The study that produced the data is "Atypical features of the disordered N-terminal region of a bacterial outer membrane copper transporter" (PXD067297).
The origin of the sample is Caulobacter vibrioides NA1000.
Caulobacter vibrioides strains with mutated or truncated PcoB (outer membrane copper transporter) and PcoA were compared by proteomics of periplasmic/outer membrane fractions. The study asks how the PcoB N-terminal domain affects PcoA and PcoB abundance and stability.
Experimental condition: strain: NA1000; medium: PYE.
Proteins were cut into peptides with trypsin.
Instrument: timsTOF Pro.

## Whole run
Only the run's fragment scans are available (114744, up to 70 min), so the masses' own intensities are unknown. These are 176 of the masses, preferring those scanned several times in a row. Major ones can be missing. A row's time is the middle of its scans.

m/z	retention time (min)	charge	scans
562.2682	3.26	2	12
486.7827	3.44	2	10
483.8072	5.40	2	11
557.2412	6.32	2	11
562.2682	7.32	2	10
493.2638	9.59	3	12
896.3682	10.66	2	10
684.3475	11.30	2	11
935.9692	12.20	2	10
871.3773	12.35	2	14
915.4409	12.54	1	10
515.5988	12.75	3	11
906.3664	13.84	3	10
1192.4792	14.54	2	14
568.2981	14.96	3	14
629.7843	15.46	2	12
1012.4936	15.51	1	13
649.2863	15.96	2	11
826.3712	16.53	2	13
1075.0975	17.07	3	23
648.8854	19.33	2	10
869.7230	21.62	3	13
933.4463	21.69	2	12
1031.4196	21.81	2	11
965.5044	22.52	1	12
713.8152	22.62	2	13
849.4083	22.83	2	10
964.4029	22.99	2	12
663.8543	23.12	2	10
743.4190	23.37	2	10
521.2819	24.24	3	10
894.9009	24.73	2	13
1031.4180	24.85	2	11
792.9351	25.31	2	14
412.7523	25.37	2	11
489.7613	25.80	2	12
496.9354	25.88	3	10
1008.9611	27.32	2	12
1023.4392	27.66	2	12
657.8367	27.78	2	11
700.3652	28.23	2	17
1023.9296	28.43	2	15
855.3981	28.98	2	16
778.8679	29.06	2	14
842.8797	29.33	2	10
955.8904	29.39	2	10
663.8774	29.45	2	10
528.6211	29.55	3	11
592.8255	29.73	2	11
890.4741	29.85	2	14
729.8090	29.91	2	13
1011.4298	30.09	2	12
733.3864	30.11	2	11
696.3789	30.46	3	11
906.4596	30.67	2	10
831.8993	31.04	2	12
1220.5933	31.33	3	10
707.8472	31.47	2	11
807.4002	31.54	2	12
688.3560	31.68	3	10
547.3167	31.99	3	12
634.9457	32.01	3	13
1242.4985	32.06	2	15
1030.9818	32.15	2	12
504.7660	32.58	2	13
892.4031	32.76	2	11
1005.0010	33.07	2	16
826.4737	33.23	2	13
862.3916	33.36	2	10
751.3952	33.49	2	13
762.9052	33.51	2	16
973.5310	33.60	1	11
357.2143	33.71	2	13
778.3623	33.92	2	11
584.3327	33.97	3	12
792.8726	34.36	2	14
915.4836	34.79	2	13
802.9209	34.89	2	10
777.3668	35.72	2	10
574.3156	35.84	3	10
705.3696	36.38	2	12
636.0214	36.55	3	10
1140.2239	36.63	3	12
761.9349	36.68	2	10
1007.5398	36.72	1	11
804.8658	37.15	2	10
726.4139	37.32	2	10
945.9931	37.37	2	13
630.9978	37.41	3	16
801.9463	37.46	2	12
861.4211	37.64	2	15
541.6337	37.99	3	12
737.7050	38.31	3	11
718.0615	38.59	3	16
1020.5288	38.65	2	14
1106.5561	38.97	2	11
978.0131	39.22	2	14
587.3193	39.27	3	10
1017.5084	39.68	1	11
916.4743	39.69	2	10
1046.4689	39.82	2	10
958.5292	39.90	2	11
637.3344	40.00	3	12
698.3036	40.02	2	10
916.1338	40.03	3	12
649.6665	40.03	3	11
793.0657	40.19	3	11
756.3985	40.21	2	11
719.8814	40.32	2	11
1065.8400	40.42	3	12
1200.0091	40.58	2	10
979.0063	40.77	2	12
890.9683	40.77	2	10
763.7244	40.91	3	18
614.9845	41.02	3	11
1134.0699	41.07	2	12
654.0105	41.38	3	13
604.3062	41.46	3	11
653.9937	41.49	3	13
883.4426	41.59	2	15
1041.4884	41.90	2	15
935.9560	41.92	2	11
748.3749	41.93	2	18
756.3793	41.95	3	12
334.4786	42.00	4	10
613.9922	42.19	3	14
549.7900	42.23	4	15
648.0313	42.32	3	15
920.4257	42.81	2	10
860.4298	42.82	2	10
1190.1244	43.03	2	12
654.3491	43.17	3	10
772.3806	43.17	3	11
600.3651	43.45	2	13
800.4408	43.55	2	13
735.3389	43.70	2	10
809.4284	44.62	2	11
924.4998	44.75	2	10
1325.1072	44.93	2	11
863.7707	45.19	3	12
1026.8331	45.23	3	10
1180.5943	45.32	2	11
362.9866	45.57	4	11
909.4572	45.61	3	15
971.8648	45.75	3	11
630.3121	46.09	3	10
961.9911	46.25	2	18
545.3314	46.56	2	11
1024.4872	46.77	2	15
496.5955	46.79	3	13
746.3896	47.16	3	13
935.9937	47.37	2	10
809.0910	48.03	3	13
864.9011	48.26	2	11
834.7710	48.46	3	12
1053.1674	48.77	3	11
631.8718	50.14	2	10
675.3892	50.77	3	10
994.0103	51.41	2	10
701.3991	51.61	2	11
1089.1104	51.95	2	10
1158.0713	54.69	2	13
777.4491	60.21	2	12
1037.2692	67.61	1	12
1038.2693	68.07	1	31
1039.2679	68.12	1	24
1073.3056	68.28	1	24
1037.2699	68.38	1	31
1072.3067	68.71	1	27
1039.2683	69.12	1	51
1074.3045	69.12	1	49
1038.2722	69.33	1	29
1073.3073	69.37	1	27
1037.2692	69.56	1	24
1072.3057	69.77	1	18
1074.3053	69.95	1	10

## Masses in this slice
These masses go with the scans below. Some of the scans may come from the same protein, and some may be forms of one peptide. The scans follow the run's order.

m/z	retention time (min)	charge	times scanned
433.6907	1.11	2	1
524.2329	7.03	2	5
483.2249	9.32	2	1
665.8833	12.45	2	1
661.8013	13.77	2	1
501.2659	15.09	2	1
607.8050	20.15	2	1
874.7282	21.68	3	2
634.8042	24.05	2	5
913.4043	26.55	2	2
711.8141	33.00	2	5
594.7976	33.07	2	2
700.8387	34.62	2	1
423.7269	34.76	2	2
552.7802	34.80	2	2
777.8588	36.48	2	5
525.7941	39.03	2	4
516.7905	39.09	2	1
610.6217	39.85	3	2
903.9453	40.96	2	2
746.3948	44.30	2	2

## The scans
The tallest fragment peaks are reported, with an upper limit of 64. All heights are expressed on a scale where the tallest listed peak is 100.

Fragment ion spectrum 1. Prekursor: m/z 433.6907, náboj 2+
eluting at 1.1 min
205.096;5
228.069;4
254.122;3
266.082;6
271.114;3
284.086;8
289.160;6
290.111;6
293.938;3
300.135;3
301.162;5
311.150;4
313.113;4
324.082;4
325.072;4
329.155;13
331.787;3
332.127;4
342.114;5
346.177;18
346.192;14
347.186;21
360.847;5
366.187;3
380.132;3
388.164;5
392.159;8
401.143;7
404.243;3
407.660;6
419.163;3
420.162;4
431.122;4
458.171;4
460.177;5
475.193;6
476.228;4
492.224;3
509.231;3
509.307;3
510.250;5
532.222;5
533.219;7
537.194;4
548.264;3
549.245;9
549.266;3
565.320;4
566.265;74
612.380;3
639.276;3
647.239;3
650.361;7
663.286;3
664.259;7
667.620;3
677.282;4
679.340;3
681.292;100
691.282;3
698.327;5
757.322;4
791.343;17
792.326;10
Annotation:
289.160  y2
346.177  y3
566.265  y5
681.292  y6
329.155  y3-NH3
492.224  y4-NH3
549.245  y5-NH3
663.286  y6-H2O
664.259  y6-NH3
791.343  y7-H2O
792.326  y7-NH3
284.086  b3-NH3
392.159  GYGN internal
Potential peptides:
  GQDGYGNR (confidence 0.98)

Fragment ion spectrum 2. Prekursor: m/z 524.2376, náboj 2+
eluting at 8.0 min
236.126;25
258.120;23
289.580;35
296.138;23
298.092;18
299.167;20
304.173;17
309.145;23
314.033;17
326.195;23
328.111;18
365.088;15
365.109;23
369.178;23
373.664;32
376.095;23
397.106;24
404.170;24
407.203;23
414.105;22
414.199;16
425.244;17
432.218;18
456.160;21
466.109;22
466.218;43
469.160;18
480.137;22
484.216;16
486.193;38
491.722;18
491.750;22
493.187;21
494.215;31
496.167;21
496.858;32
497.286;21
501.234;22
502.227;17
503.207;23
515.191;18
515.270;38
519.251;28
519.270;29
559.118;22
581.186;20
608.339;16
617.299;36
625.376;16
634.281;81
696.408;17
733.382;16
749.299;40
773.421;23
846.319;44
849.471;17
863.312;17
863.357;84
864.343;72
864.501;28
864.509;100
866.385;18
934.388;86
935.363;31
Annotation:
519.251  y4
634.281  y5
749.299  y6
863.357  y7
934.388  y8
299.167  b3
414.199  b4
501.234  y4-H2O
502.227  y4-NH3
846.319  y7-NH3
Potential peptides:
  LANDDTQDR (confidence 0.99)

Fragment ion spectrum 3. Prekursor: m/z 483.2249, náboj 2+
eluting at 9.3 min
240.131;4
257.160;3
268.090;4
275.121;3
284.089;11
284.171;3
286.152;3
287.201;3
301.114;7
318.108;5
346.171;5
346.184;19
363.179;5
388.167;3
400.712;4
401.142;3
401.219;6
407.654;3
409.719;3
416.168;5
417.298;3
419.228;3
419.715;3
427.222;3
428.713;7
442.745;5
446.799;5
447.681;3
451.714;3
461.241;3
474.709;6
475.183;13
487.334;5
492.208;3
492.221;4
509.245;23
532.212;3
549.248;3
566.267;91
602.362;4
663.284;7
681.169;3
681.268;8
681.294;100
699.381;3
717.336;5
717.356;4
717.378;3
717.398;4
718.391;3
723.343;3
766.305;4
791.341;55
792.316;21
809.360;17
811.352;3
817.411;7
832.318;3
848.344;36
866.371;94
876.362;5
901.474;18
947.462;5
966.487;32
Against scan 1, this peptide measures about 99.07 Da heavier. Shared peaks include that scan's y3, y5 and y6.
Annotation:
346.184  y3
509.245  y4
566.267  y5
681.294  y6
809.360  y7
866.371  y8
791.341  b8
492.221  y4-NH3
549.248  y5-NH3
275.121  y5-NH3²⁺
663.284  y6-H2O
792.316  y7-NH3
257.160  a3
474.709  precursor-NH3²⁺
301.114  GQD internal
Potential peptides:
  VGQDGYGNR (confidence 0.99)

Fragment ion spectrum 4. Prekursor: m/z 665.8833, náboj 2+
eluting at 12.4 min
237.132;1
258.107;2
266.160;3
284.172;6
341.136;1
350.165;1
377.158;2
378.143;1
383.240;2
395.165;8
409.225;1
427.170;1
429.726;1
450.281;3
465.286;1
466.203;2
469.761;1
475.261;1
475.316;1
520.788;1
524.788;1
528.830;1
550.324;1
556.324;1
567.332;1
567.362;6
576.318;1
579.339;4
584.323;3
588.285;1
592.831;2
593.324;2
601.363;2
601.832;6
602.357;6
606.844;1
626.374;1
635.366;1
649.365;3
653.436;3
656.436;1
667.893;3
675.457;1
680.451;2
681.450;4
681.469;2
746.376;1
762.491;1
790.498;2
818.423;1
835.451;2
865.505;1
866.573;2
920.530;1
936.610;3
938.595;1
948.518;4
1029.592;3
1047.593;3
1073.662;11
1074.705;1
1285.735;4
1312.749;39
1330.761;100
Annotation:
284.172  y2
383.240  y3
567.362  y5
680.451  y6
936.610  y8
1073.662  y9
601.363  y10²⁺
258.107  b2
395.165  b3
466.203  b4
835.451  b7
948.518  b8
1047.593  b9
592.831  b10²⁺
266.160  y2-H2O
550.324  y5-NH3
528.830  y9-NH3²⁺
377.158  b3-H2O
378.143  b3-NH3
818.423  b7-NH3
409.225  b7-H2O²⁺
1029.592  b9-H2O
584.323  b10-NH3²⁺
920.530  a8
1330.761  precursor
Potential peptides:
  EQHAK[+57.0215]LALVHK (confidence 0.90)

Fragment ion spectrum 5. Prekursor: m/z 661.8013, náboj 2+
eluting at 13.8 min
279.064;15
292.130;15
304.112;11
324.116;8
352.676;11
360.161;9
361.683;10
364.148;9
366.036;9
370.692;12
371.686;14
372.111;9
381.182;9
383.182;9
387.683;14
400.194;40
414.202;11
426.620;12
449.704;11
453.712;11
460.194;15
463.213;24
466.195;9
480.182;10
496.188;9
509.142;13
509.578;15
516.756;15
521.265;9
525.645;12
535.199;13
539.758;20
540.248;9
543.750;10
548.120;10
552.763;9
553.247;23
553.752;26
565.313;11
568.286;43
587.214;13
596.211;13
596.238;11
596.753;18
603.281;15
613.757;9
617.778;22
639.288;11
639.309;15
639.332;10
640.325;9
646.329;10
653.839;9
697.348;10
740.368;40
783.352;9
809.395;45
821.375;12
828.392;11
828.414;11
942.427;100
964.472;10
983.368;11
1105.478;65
Annotation:
381.182  y3
400.194  b4
568.286  b6
639.332  b7
740.368  b8
370.692  b8²⁺
414.202  b9²⁺
942.427  b10
1105.478  b11
553.247  b11²⁺
364.148  y3-NH3
361.683  b8-H2O²⁺
809.395  b9-H2O
463.213  b10-NH3²⁺
292.130  YQ internal
304.112  TSD internal
553.752  b11²⁺ iso1
Potential peptides:
  GGERPAATSDYQA (confidence 0.99)

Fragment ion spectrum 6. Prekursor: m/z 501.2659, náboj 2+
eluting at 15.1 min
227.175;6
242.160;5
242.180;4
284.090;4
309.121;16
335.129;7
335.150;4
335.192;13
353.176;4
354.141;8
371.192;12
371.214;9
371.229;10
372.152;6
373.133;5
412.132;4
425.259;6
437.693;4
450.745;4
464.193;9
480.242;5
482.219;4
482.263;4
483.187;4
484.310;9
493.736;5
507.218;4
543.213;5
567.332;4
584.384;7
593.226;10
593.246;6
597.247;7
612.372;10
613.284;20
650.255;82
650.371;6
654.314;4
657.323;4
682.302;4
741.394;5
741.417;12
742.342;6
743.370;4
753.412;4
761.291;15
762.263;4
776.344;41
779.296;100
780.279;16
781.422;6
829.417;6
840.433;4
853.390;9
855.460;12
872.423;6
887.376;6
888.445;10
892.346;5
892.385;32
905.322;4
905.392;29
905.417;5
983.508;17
Annotation:
888.445  y8
371.229  b3
484.310  b4
612.372  b5
741.417  b6
371.214  b6²⁺
855.460  b7
372.152  y4-H2O
373.133  y4-NH3
742.342  y7-H2O
Potential peptides:
  LKELQENGA (confidence 0.99)

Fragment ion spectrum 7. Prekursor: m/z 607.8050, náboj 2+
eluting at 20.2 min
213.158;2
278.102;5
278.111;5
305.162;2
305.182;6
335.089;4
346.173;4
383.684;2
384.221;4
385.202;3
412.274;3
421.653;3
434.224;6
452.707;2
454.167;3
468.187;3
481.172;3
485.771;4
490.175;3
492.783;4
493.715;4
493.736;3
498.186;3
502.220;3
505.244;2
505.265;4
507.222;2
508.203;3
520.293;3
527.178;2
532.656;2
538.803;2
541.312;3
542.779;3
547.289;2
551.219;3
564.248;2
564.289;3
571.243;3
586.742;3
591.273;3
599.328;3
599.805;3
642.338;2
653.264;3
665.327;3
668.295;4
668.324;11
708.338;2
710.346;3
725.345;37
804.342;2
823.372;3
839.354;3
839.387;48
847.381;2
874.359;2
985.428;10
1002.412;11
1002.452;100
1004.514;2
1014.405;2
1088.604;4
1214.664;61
Annotation:
305.182  y3
434.224  y4
505.265  y5
668.324  y6
725.345  y7
839.387  y8
1002.452  y9
213.158  b2
547.289  b5
710.346  b6
985.428  y9-NH3
278.111  YN internal
Potential peptides:
  VIYNGYAEASK (confidence 0.99)

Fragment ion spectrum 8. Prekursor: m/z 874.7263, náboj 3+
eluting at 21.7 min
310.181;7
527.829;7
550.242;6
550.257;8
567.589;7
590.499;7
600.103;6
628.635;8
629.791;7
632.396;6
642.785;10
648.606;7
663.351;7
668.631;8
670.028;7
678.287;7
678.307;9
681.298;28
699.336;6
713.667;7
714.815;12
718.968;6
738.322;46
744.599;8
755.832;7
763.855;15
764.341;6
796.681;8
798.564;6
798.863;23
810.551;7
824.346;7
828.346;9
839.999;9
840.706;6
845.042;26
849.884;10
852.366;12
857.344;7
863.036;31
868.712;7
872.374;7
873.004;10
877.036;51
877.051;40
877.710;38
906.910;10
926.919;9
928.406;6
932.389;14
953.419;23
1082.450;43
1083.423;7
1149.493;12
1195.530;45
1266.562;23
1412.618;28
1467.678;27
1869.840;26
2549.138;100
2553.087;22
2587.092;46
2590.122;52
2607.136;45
Annotation: nothing assigned
Potential peptides: unidentified

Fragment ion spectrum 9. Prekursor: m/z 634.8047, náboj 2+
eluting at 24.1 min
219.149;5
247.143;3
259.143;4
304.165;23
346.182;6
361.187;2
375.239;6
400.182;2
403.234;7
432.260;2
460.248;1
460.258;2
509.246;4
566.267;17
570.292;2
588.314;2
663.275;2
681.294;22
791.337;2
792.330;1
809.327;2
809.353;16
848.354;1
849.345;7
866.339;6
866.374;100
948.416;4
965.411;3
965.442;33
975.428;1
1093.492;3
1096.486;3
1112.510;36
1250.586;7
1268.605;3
Compared with scan 3, the neutral mass is about 303.16 Da heavier. Shared peaks include that scan's y3, y4, y5, y6, y7 and y8.
Annotation:
346.182  y3
509.246  y4
566.267  y5
681.294  y6
809.353  y7
866.374  y8
965.442  y9
1112.510  y10
304.165  b3
403.234  b4
460.258  b5
588.314  b6
791.337  y7-H2O
792.330  y7-NH3
849.345  y8-NH3
948.416  y9-NH3
375.239  a4
432.260  a5
1268.605  precursor
219.149  VF-CO internal
247.143  VF internal
400.182  VGQD internal
Potential peptides:
  GVFVGQDGYGNR (confidence 0.99)

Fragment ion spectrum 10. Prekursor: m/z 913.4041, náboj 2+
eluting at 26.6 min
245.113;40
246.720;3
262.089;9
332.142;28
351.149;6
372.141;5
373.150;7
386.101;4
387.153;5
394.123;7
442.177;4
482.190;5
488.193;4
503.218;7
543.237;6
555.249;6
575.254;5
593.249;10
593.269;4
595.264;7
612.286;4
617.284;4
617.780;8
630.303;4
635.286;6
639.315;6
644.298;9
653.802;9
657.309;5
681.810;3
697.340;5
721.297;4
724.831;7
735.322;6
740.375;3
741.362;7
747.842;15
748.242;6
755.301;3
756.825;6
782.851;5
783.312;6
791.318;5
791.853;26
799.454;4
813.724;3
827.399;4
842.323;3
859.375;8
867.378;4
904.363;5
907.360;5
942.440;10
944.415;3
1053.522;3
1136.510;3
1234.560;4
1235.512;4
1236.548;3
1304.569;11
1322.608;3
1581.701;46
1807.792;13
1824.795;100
Annotation:
245.113  y2
332.142  y3
593.249  y5
791.853  y14²⁺
639.315  b7
740.375  b8
827.399  b9
942.440  b10
617.284  b12²⁺
1304.569  b13
747.842  b14²⁺
1581.701  b15
575.254  y5-H2O
782.851  b15-NH3²⁺
543.237  PAATSD internal
Potential peptides:
  GGERPAATSDYQAW[+3.9949]SPE (confidence 0.90)

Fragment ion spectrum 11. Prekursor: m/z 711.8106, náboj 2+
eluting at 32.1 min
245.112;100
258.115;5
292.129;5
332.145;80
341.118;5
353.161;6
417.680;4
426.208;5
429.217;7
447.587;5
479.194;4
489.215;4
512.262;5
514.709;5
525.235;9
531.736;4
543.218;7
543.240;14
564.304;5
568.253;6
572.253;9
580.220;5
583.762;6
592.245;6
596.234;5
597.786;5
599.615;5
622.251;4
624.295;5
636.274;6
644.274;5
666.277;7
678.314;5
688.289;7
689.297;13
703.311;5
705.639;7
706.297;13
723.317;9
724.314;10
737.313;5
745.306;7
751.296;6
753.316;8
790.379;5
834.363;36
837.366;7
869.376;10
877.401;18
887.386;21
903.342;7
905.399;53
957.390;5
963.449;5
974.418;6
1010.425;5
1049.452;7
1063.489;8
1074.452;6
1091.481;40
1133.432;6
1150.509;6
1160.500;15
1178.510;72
Relative to scan 10, this peptide measures about 403.19 Da lighter. Recurring here: scan 10's y2 and y3. Shifted by that mass: that scan's b15 to 1178.510 (b11 here).
Annotation:
245.112  y2
332.145  y3
543.240  b6
706.297  b7
834.363  b8
905.399  b9
1091.481  b10
1178.510  b11
525.235  b6-H2O
688.289  b7-H2O
887.386  b9-H2O
1074.452  b10-NH3
1160.500  b11-H2O
877.401  a9
1063.489  a10
1150.509  a11
292.129  YQ internal
Potential peptides:
  PAATSDYQAWSPE (confidence 0.99)

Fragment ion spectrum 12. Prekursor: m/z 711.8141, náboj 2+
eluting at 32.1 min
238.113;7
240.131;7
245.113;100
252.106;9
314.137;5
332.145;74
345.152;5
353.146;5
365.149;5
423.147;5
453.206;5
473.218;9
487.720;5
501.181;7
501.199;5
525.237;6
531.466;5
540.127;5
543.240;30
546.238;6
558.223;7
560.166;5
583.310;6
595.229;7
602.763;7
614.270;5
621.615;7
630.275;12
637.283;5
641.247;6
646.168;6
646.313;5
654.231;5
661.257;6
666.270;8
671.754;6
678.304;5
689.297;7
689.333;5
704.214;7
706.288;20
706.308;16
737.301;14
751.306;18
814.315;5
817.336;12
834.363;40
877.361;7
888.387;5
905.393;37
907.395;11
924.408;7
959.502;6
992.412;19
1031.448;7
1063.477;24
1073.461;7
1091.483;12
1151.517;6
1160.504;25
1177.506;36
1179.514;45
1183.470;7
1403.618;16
Same precursor as scan 11 and at about the same time. Recurring here: scan 11's b6, b7, b8, b9, b10, y2 and y3.
Annotation:
245.113  y2
332.145  y3
1183.470  y10
240.131  b3
543.240  b6
706.308  b7
834.363  b8
905.393  b9
1091.483  b10
314.137  y3-H2O
525.237  b6-H2O
817.336  b8-NH3
888.387  b9-NH3
1073.461  b10-H2O
1160.504  b11-H2O
678.304  a7
1063.477  a10
Potential peptides:
  PAATSDYQAWSPE (confidence 0.99)

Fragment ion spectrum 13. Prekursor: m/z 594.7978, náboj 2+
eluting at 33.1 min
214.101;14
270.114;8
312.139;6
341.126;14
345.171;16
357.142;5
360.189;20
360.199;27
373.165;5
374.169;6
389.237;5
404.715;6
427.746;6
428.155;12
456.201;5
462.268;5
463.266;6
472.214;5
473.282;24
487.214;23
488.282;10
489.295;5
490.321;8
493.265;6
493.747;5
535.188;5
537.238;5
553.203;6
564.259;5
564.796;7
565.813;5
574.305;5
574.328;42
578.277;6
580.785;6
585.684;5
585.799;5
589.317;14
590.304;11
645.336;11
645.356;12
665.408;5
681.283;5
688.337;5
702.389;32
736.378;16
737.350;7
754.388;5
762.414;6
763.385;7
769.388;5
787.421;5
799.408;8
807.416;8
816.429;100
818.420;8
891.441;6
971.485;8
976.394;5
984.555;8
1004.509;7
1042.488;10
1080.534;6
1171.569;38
Annotation:
360.199  y3
473.282  y4
574.328  y5
702.389  y7
816.429  y8
373.165  b2
487.214  b3
799.408  y8-NH3
345.171  a2
585.799  precursor-H2O²⁺
Potential peptides:
  WWNGATLGQR (confidence 0.99)

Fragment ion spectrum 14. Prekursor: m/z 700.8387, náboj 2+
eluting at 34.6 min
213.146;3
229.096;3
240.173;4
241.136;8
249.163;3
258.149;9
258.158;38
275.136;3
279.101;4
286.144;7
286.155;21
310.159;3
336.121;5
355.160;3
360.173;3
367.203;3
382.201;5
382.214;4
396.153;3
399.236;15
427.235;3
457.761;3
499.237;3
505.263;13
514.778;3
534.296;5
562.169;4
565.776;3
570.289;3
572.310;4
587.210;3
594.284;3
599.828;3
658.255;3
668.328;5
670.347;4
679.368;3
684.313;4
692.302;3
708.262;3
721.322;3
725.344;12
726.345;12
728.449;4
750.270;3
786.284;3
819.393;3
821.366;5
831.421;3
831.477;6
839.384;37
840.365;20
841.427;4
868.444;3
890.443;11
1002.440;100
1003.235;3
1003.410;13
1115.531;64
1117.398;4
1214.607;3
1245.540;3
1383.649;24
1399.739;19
Compared with scan 7, this peptide measures about 186.07 Da heavier. Shared peaks include scan 7's y5, y6, y7, y8 and y9. Moved by the same mass: scan 7's b2 to 399.236 (b3 here).
Annotation:
505.263  y5
668.328  y6
725.344  y7
839.384  y8
1002.440  y9
1115.531  y10
1214.607  y11
286.155  b2
399.236  b3
821.366  y8-H2O
258.158  a2
Potential peptides:
  WVIYNGYAEASK (confidence 0.90)

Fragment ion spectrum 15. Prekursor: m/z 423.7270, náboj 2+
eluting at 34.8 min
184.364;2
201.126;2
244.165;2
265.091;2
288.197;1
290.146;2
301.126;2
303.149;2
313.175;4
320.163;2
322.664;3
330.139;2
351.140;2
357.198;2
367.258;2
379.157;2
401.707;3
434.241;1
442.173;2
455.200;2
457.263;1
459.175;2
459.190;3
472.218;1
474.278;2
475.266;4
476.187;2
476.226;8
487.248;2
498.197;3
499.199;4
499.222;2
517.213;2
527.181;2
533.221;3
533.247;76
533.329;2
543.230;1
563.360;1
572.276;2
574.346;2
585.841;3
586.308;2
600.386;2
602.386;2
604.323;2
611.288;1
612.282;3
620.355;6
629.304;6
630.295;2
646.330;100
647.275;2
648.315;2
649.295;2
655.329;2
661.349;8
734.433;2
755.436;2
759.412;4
Annotation:
290.146  y2
476.226  y3
533.247  y4
646.330  y5
759.412  y6
201.126  b2
629.304  y5-NH3
472.218  LGWD internal
Potential peptides:
  SLLGWDR (confidence 0.98)

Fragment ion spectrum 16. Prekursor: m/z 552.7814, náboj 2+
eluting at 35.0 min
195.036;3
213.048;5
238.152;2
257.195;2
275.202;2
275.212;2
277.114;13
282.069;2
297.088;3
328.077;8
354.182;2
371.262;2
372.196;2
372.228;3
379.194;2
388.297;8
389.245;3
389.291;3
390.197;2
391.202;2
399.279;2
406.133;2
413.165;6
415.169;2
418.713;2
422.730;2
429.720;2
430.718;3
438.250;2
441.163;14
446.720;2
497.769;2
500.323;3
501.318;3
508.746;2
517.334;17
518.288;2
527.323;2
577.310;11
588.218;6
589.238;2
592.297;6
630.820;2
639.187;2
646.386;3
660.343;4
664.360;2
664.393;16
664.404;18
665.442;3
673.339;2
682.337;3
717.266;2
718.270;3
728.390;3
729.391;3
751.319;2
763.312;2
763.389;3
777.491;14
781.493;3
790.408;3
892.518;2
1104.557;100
Annotation:
275.212  y2
388.297  y3
517.334  y4
664.404  y5
777.491  y6
389.245  y6²⁺
892.518  y7
213.048  b2
328.077  b3
441.163  b4
717.266  b6
371.262  y3-NH3
646.386  y5-H2O
438.250  y7-NH3²⁺
413.165  a4
1104.557  precursor
Potential peptides:
  DN[-17.0265]DLFELKK (confidence 0.75)

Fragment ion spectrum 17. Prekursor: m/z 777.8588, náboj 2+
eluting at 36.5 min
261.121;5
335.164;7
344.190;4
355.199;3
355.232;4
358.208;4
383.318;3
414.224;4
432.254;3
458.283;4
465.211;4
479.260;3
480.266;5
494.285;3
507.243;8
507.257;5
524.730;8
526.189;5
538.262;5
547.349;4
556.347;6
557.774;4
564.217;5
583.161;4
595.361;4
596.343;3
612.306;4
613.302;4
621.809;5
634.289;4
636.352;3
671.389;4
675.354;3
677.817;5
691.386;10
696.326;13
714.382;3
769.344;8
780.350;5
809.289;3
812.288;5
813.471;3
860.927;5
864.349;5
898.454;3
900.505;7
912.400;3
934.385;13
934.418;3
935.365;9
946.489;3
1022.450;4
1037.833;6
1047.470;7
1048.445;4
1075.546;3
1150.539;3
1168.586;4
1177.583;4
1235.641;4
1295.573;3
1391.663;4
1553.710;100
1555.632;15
Annotation:
634.289  y5
864.349  y7
935.365  y8
1048.445  y9
524.730  y9²⁺
1391.663  y12
696.326  y12²⁺
261.121  b2
507.257  b4
691.386  b6
769.344  precursor-NH3²⁺
Potential peptides:
  YPFVLAN[+0.9840]DDTQDR (confidence 0.70)
  YPFVLANDDTQ[+0.9840]DR (confidence 0.10)
  YPFVLANDDTQDR[+0.9840] (confidence 0.05)
Too few site-determining ions to place the modification firmly.

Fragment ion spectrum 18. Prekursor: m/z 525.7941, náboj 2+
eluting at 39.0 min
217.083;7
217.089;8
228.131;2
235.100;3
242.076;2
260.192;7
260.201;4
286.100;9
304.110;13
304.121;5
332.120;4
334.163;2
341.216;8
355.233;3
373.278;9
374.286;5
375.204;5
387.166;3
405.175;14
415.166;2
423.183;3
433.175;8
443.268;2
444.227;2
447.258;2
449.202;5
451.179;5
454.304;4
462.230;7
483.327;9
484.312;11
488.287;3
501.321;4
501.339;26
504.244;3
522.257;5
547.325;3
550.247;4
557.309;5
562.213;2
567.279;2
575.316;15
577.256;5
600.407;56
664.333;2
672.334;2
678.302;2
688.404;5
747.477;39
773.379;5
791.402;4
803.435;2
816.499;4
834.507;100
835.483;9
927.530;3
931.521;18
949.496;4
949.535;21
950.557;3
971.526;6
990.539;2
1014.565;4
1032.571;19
Annotation:
260.201  y2
373.278  y3
501.339  y4
600.407  y5
747.477  y6
834.507  y7
949.535  y8
217.083  b2
304.110  b3
451.179  b4
550.247  b5
678.302  b6
791.402  b7
483.327  y4-H2O
484.312  y4-NH3
816.499  y7-H2O
931.521  y8-H2O
286.100  b3-H2O
433.175  b4-H2O
773.379  b7-H2O
522.257  a5
341.216  VQI internal
355.233  QIL internal
375.204  FVQ internal
449.202  DSFV internal
454.304  VQIL internal
488.287  FVQI internal
Potential peptides:
  TDSFVQILK (confidence 0.99)

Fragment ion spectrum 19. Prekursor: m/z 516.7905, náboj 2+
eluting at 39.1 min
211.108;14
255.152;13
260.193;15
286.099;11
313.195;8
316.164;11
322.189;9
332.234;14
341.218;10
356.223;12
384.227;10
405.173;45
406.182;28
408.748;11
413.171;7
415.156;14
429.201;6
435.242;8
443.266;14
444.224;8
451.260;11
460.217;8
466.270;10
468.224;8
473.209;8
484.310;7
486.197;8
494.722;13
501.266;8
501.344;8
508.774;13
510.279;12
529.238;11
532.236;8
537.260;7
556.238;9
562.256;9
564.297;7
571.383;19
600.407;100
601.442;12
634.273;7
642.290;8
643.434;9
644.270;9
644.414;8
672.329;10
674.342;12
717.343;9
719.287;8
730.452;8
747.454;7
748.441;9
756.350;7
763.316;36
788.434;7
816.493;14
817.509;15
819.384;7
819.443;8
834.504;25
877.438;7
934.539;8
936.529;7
Annotation:
260.193  y2
501.344  y4
600.407  y5
834.504  y7
286.099  b3
532.236  b5
484.310  y4-NH3
730.452  y6-NH3
816.493  y7-H2O
408.748  y7-H2O²⁺
466.270  y8-H2O²⁺
415.156  b4-H2O
642.290  b6-H2O
756.350  b7-NH3
341.218  VQI internal
Potential peptides:
  T[-18.0106]DSFVQILK (confidence 0.40)
  TD[-18.0106]SFVQILK (confidence 0.35)
  TDS[-18.0106]FVQILK (confidence 0.15)
Too few site-determining ions to place the modification firmly.

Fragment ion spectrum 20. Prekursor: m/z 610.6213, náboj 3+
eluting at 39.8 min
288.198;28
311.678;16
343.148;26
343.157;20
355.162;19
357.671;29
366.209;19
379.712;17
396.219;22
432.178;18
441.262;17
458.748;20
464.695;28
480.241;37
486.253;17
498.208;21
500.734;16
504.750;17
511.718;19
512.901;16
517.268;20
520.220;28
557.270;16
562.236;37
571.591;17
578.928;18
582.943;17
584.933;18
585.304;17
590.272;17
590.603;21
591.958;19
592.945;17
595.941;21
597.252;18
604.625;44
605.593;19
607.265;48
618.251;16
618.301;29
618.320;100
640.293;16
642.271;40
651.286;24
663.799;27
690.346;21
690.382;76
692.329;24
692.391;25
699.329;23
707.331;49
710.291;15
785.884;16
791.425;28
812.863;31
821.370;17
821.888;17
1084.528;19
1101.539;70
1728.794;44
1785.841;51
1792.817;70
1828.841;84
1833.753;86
Annotation:
480.241  y4
690.382  y6
791.425  y7
396.219  y7²⁺
785.884  y14²⁺
486.253  b5
663.799  y12-H2O²⁺
355.162  b4-H2O
Potential peptides:
  GSDLLSEQGQTPLFDAK + an aluminium ion in place of three protons (+23.958 Da) (site open) (confidence 0.40)

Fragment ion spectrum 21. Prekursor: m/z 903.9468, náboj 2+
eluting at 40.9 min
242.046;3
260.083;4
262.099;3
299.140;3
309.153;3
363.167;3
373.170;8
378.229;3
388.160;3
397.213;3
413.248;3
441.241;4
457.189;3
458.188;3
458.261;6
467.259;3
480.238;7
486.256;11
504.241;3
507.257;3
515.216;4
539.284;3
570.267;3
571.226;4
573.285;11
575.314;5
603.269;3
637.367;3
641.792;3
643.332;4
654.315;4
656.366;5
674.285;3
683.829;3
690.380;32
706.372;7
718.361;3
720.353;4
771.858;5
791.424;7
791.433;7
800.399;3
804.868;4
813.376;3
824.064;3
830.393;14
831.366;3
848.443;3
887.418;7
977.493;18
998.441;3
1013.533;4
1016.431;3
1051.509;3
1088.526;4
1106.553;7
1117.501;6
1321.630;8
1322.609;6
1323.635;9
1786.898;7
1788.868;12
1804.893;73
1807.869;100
Annotation:
480.238  y4
690.380  y6
791.433  y7
977.493  y9
1321.630  y12
260.083  b3
373.170  b4
486.256  b5
573.285  b6
830.393  b8
887.418  b9
1117.501  b11
575.314  y5-H2O
1088.526  y10-NH3
813.376  b8-NH3
998.441  b10-H2O
458.261  a5
Potential peptides:
  GSDLLSEQGQ[+0.9840]TPLFDAK (confidence 0.95)

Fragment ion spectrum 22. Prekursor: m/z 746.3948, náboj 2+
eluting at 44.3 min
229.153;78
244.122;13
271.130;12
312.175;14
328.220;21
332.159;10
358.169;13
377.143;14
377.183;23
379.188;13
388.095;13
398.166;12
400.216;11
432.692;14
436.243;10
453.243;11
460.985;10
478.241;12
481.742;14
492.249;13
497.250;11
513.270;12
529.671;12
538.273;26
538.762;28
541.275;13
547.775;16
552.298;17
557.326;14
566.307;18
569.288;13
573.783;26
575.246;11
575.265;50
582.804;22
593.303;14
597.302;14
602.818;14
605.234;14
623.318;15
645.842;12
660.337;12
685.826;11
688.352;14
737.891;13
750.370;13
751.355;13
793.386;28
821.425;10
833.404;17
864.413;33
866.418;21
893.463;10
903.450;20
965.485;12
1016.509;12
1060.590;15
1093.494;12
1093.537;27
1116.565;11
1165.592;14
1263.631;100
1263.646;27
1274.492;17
Annotation:
229.153  y2
328.220  y3
557.326  y6
793.386  b7
864.413  b8
1093.537  b11
1263.631  b13
538.273  b11-H2O²⁺
538.762  b11-NH3²⁺
573.783  b12-H2O²⁺
623.318  b13-H2O²⁺
737.891  precursor-NH3²⁺
332.159  PYA internal
Potential peptides:
  DKPYAFAAAGTAVPL (confidence 0.80)

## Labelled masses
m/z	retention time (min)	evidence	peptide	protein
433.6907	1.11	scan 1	GQDGYGNR	NADH dehydrogenase (A0A0H3C8M7)
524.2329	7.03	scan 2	LANDDTQDR	SapC surface layer protein (A0A0H3C4Q7)
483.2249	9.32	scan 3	VGQDGYGNR	NADH dehydrogenase (A0A0H3C8M7)
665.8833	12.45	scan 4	EQHAK[+57.0215]LALVHK	SapC surface layer protein (A0A0H3C4Q7)
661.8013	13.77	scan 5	GGERPAATSDYQA	NADH dehydrogenase (A0A0H3C8M7)
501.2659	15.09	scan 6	LKELQENGA	SapC surface layer protein (A0A0H3C4Q7)
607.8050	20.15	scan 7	VIYNGYAEASK	NADH dehydrogenase (A0A0H3C8M7)
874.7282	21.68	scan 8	no label	-
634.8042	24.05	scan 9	GVFVGQDGYGNR	NADH dehydrogenase (A0A0H3C8M7)
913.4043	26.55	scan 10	GGERPAATSDYQAW[+3.9949]SPE	NADH dehydrogenase (A0A0H3C8M7)
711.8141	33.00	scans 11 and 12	PAATSDYQAWSPE	NADH dehydrogenase (A0A0H3C8M7)
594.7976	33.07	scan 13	WWNGATLGQR	NADH dehydrogenase (A0A0H3C8M7)
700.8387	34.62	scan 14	WVIYNGYAEASK	NADH dehydrogenase (A0A0H3C8M7)
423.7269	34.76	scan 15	SLLGWDR	SapC surface layer protein (A0A0H3C4Q7)
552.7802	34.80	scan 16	DN[-17.0265]DLFELKK (uncertain)	SapC surface layer protein (A0A0H3C4Q7), if the peptide is right
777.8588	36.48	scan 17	YPFVLAN[+0.9840]DDTQDR (site uncertain)	SapC surface layer protein (A0A0H3C4Q7)
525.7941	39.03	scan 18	TDSFVQILK	SapC surface layer protein (A0A0H3C4Q7)
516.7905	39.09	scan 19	T[-18.0106]DSFVQILK (site uncertain)	SapC surface layer protein (A0A0H3C4Q7)
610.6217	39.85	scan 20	GSDLLSEQGQTPLFDAK with an aluminium ion in place of three protons (+23.958 Da) (unlocalised) (only a guess)	SapC surface layer protein (A0A0H3C4Q7), if the peptide is right
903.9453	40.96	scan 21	GSDLLSEQGQ[+0.9840]TPLFDAK	SapC surface layer protein (A0A0H3C4Q7)
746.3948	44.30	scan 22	DKPYAFAAAGTAVPL (uncertain)	SapC surface layer protein (A0A0H3C4Q7), if the peptide is right

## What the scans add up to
- Scans 1, 3, 5, 7, 9, 10, 11, 12, 13 and 14: 9 peptides of NADH dehydrogenase (CCNA_01964, A0A0H3C8M7). These scans cover residues 8-17, 24-35, 53-64 and 115-131 of its 131 residues.
- Scans 2, 4, 6, 15, 17, 18, 19 and 21: 7 peptides of SapC surface layer protein (CCNA_00215, A0A0H3C4Q7). These scans cover residues 26-36, 107-119, 127-143, 167-175, 222-230 and 240-246 of its 262 residues. Scans 16, 20 and 22 may belong here too.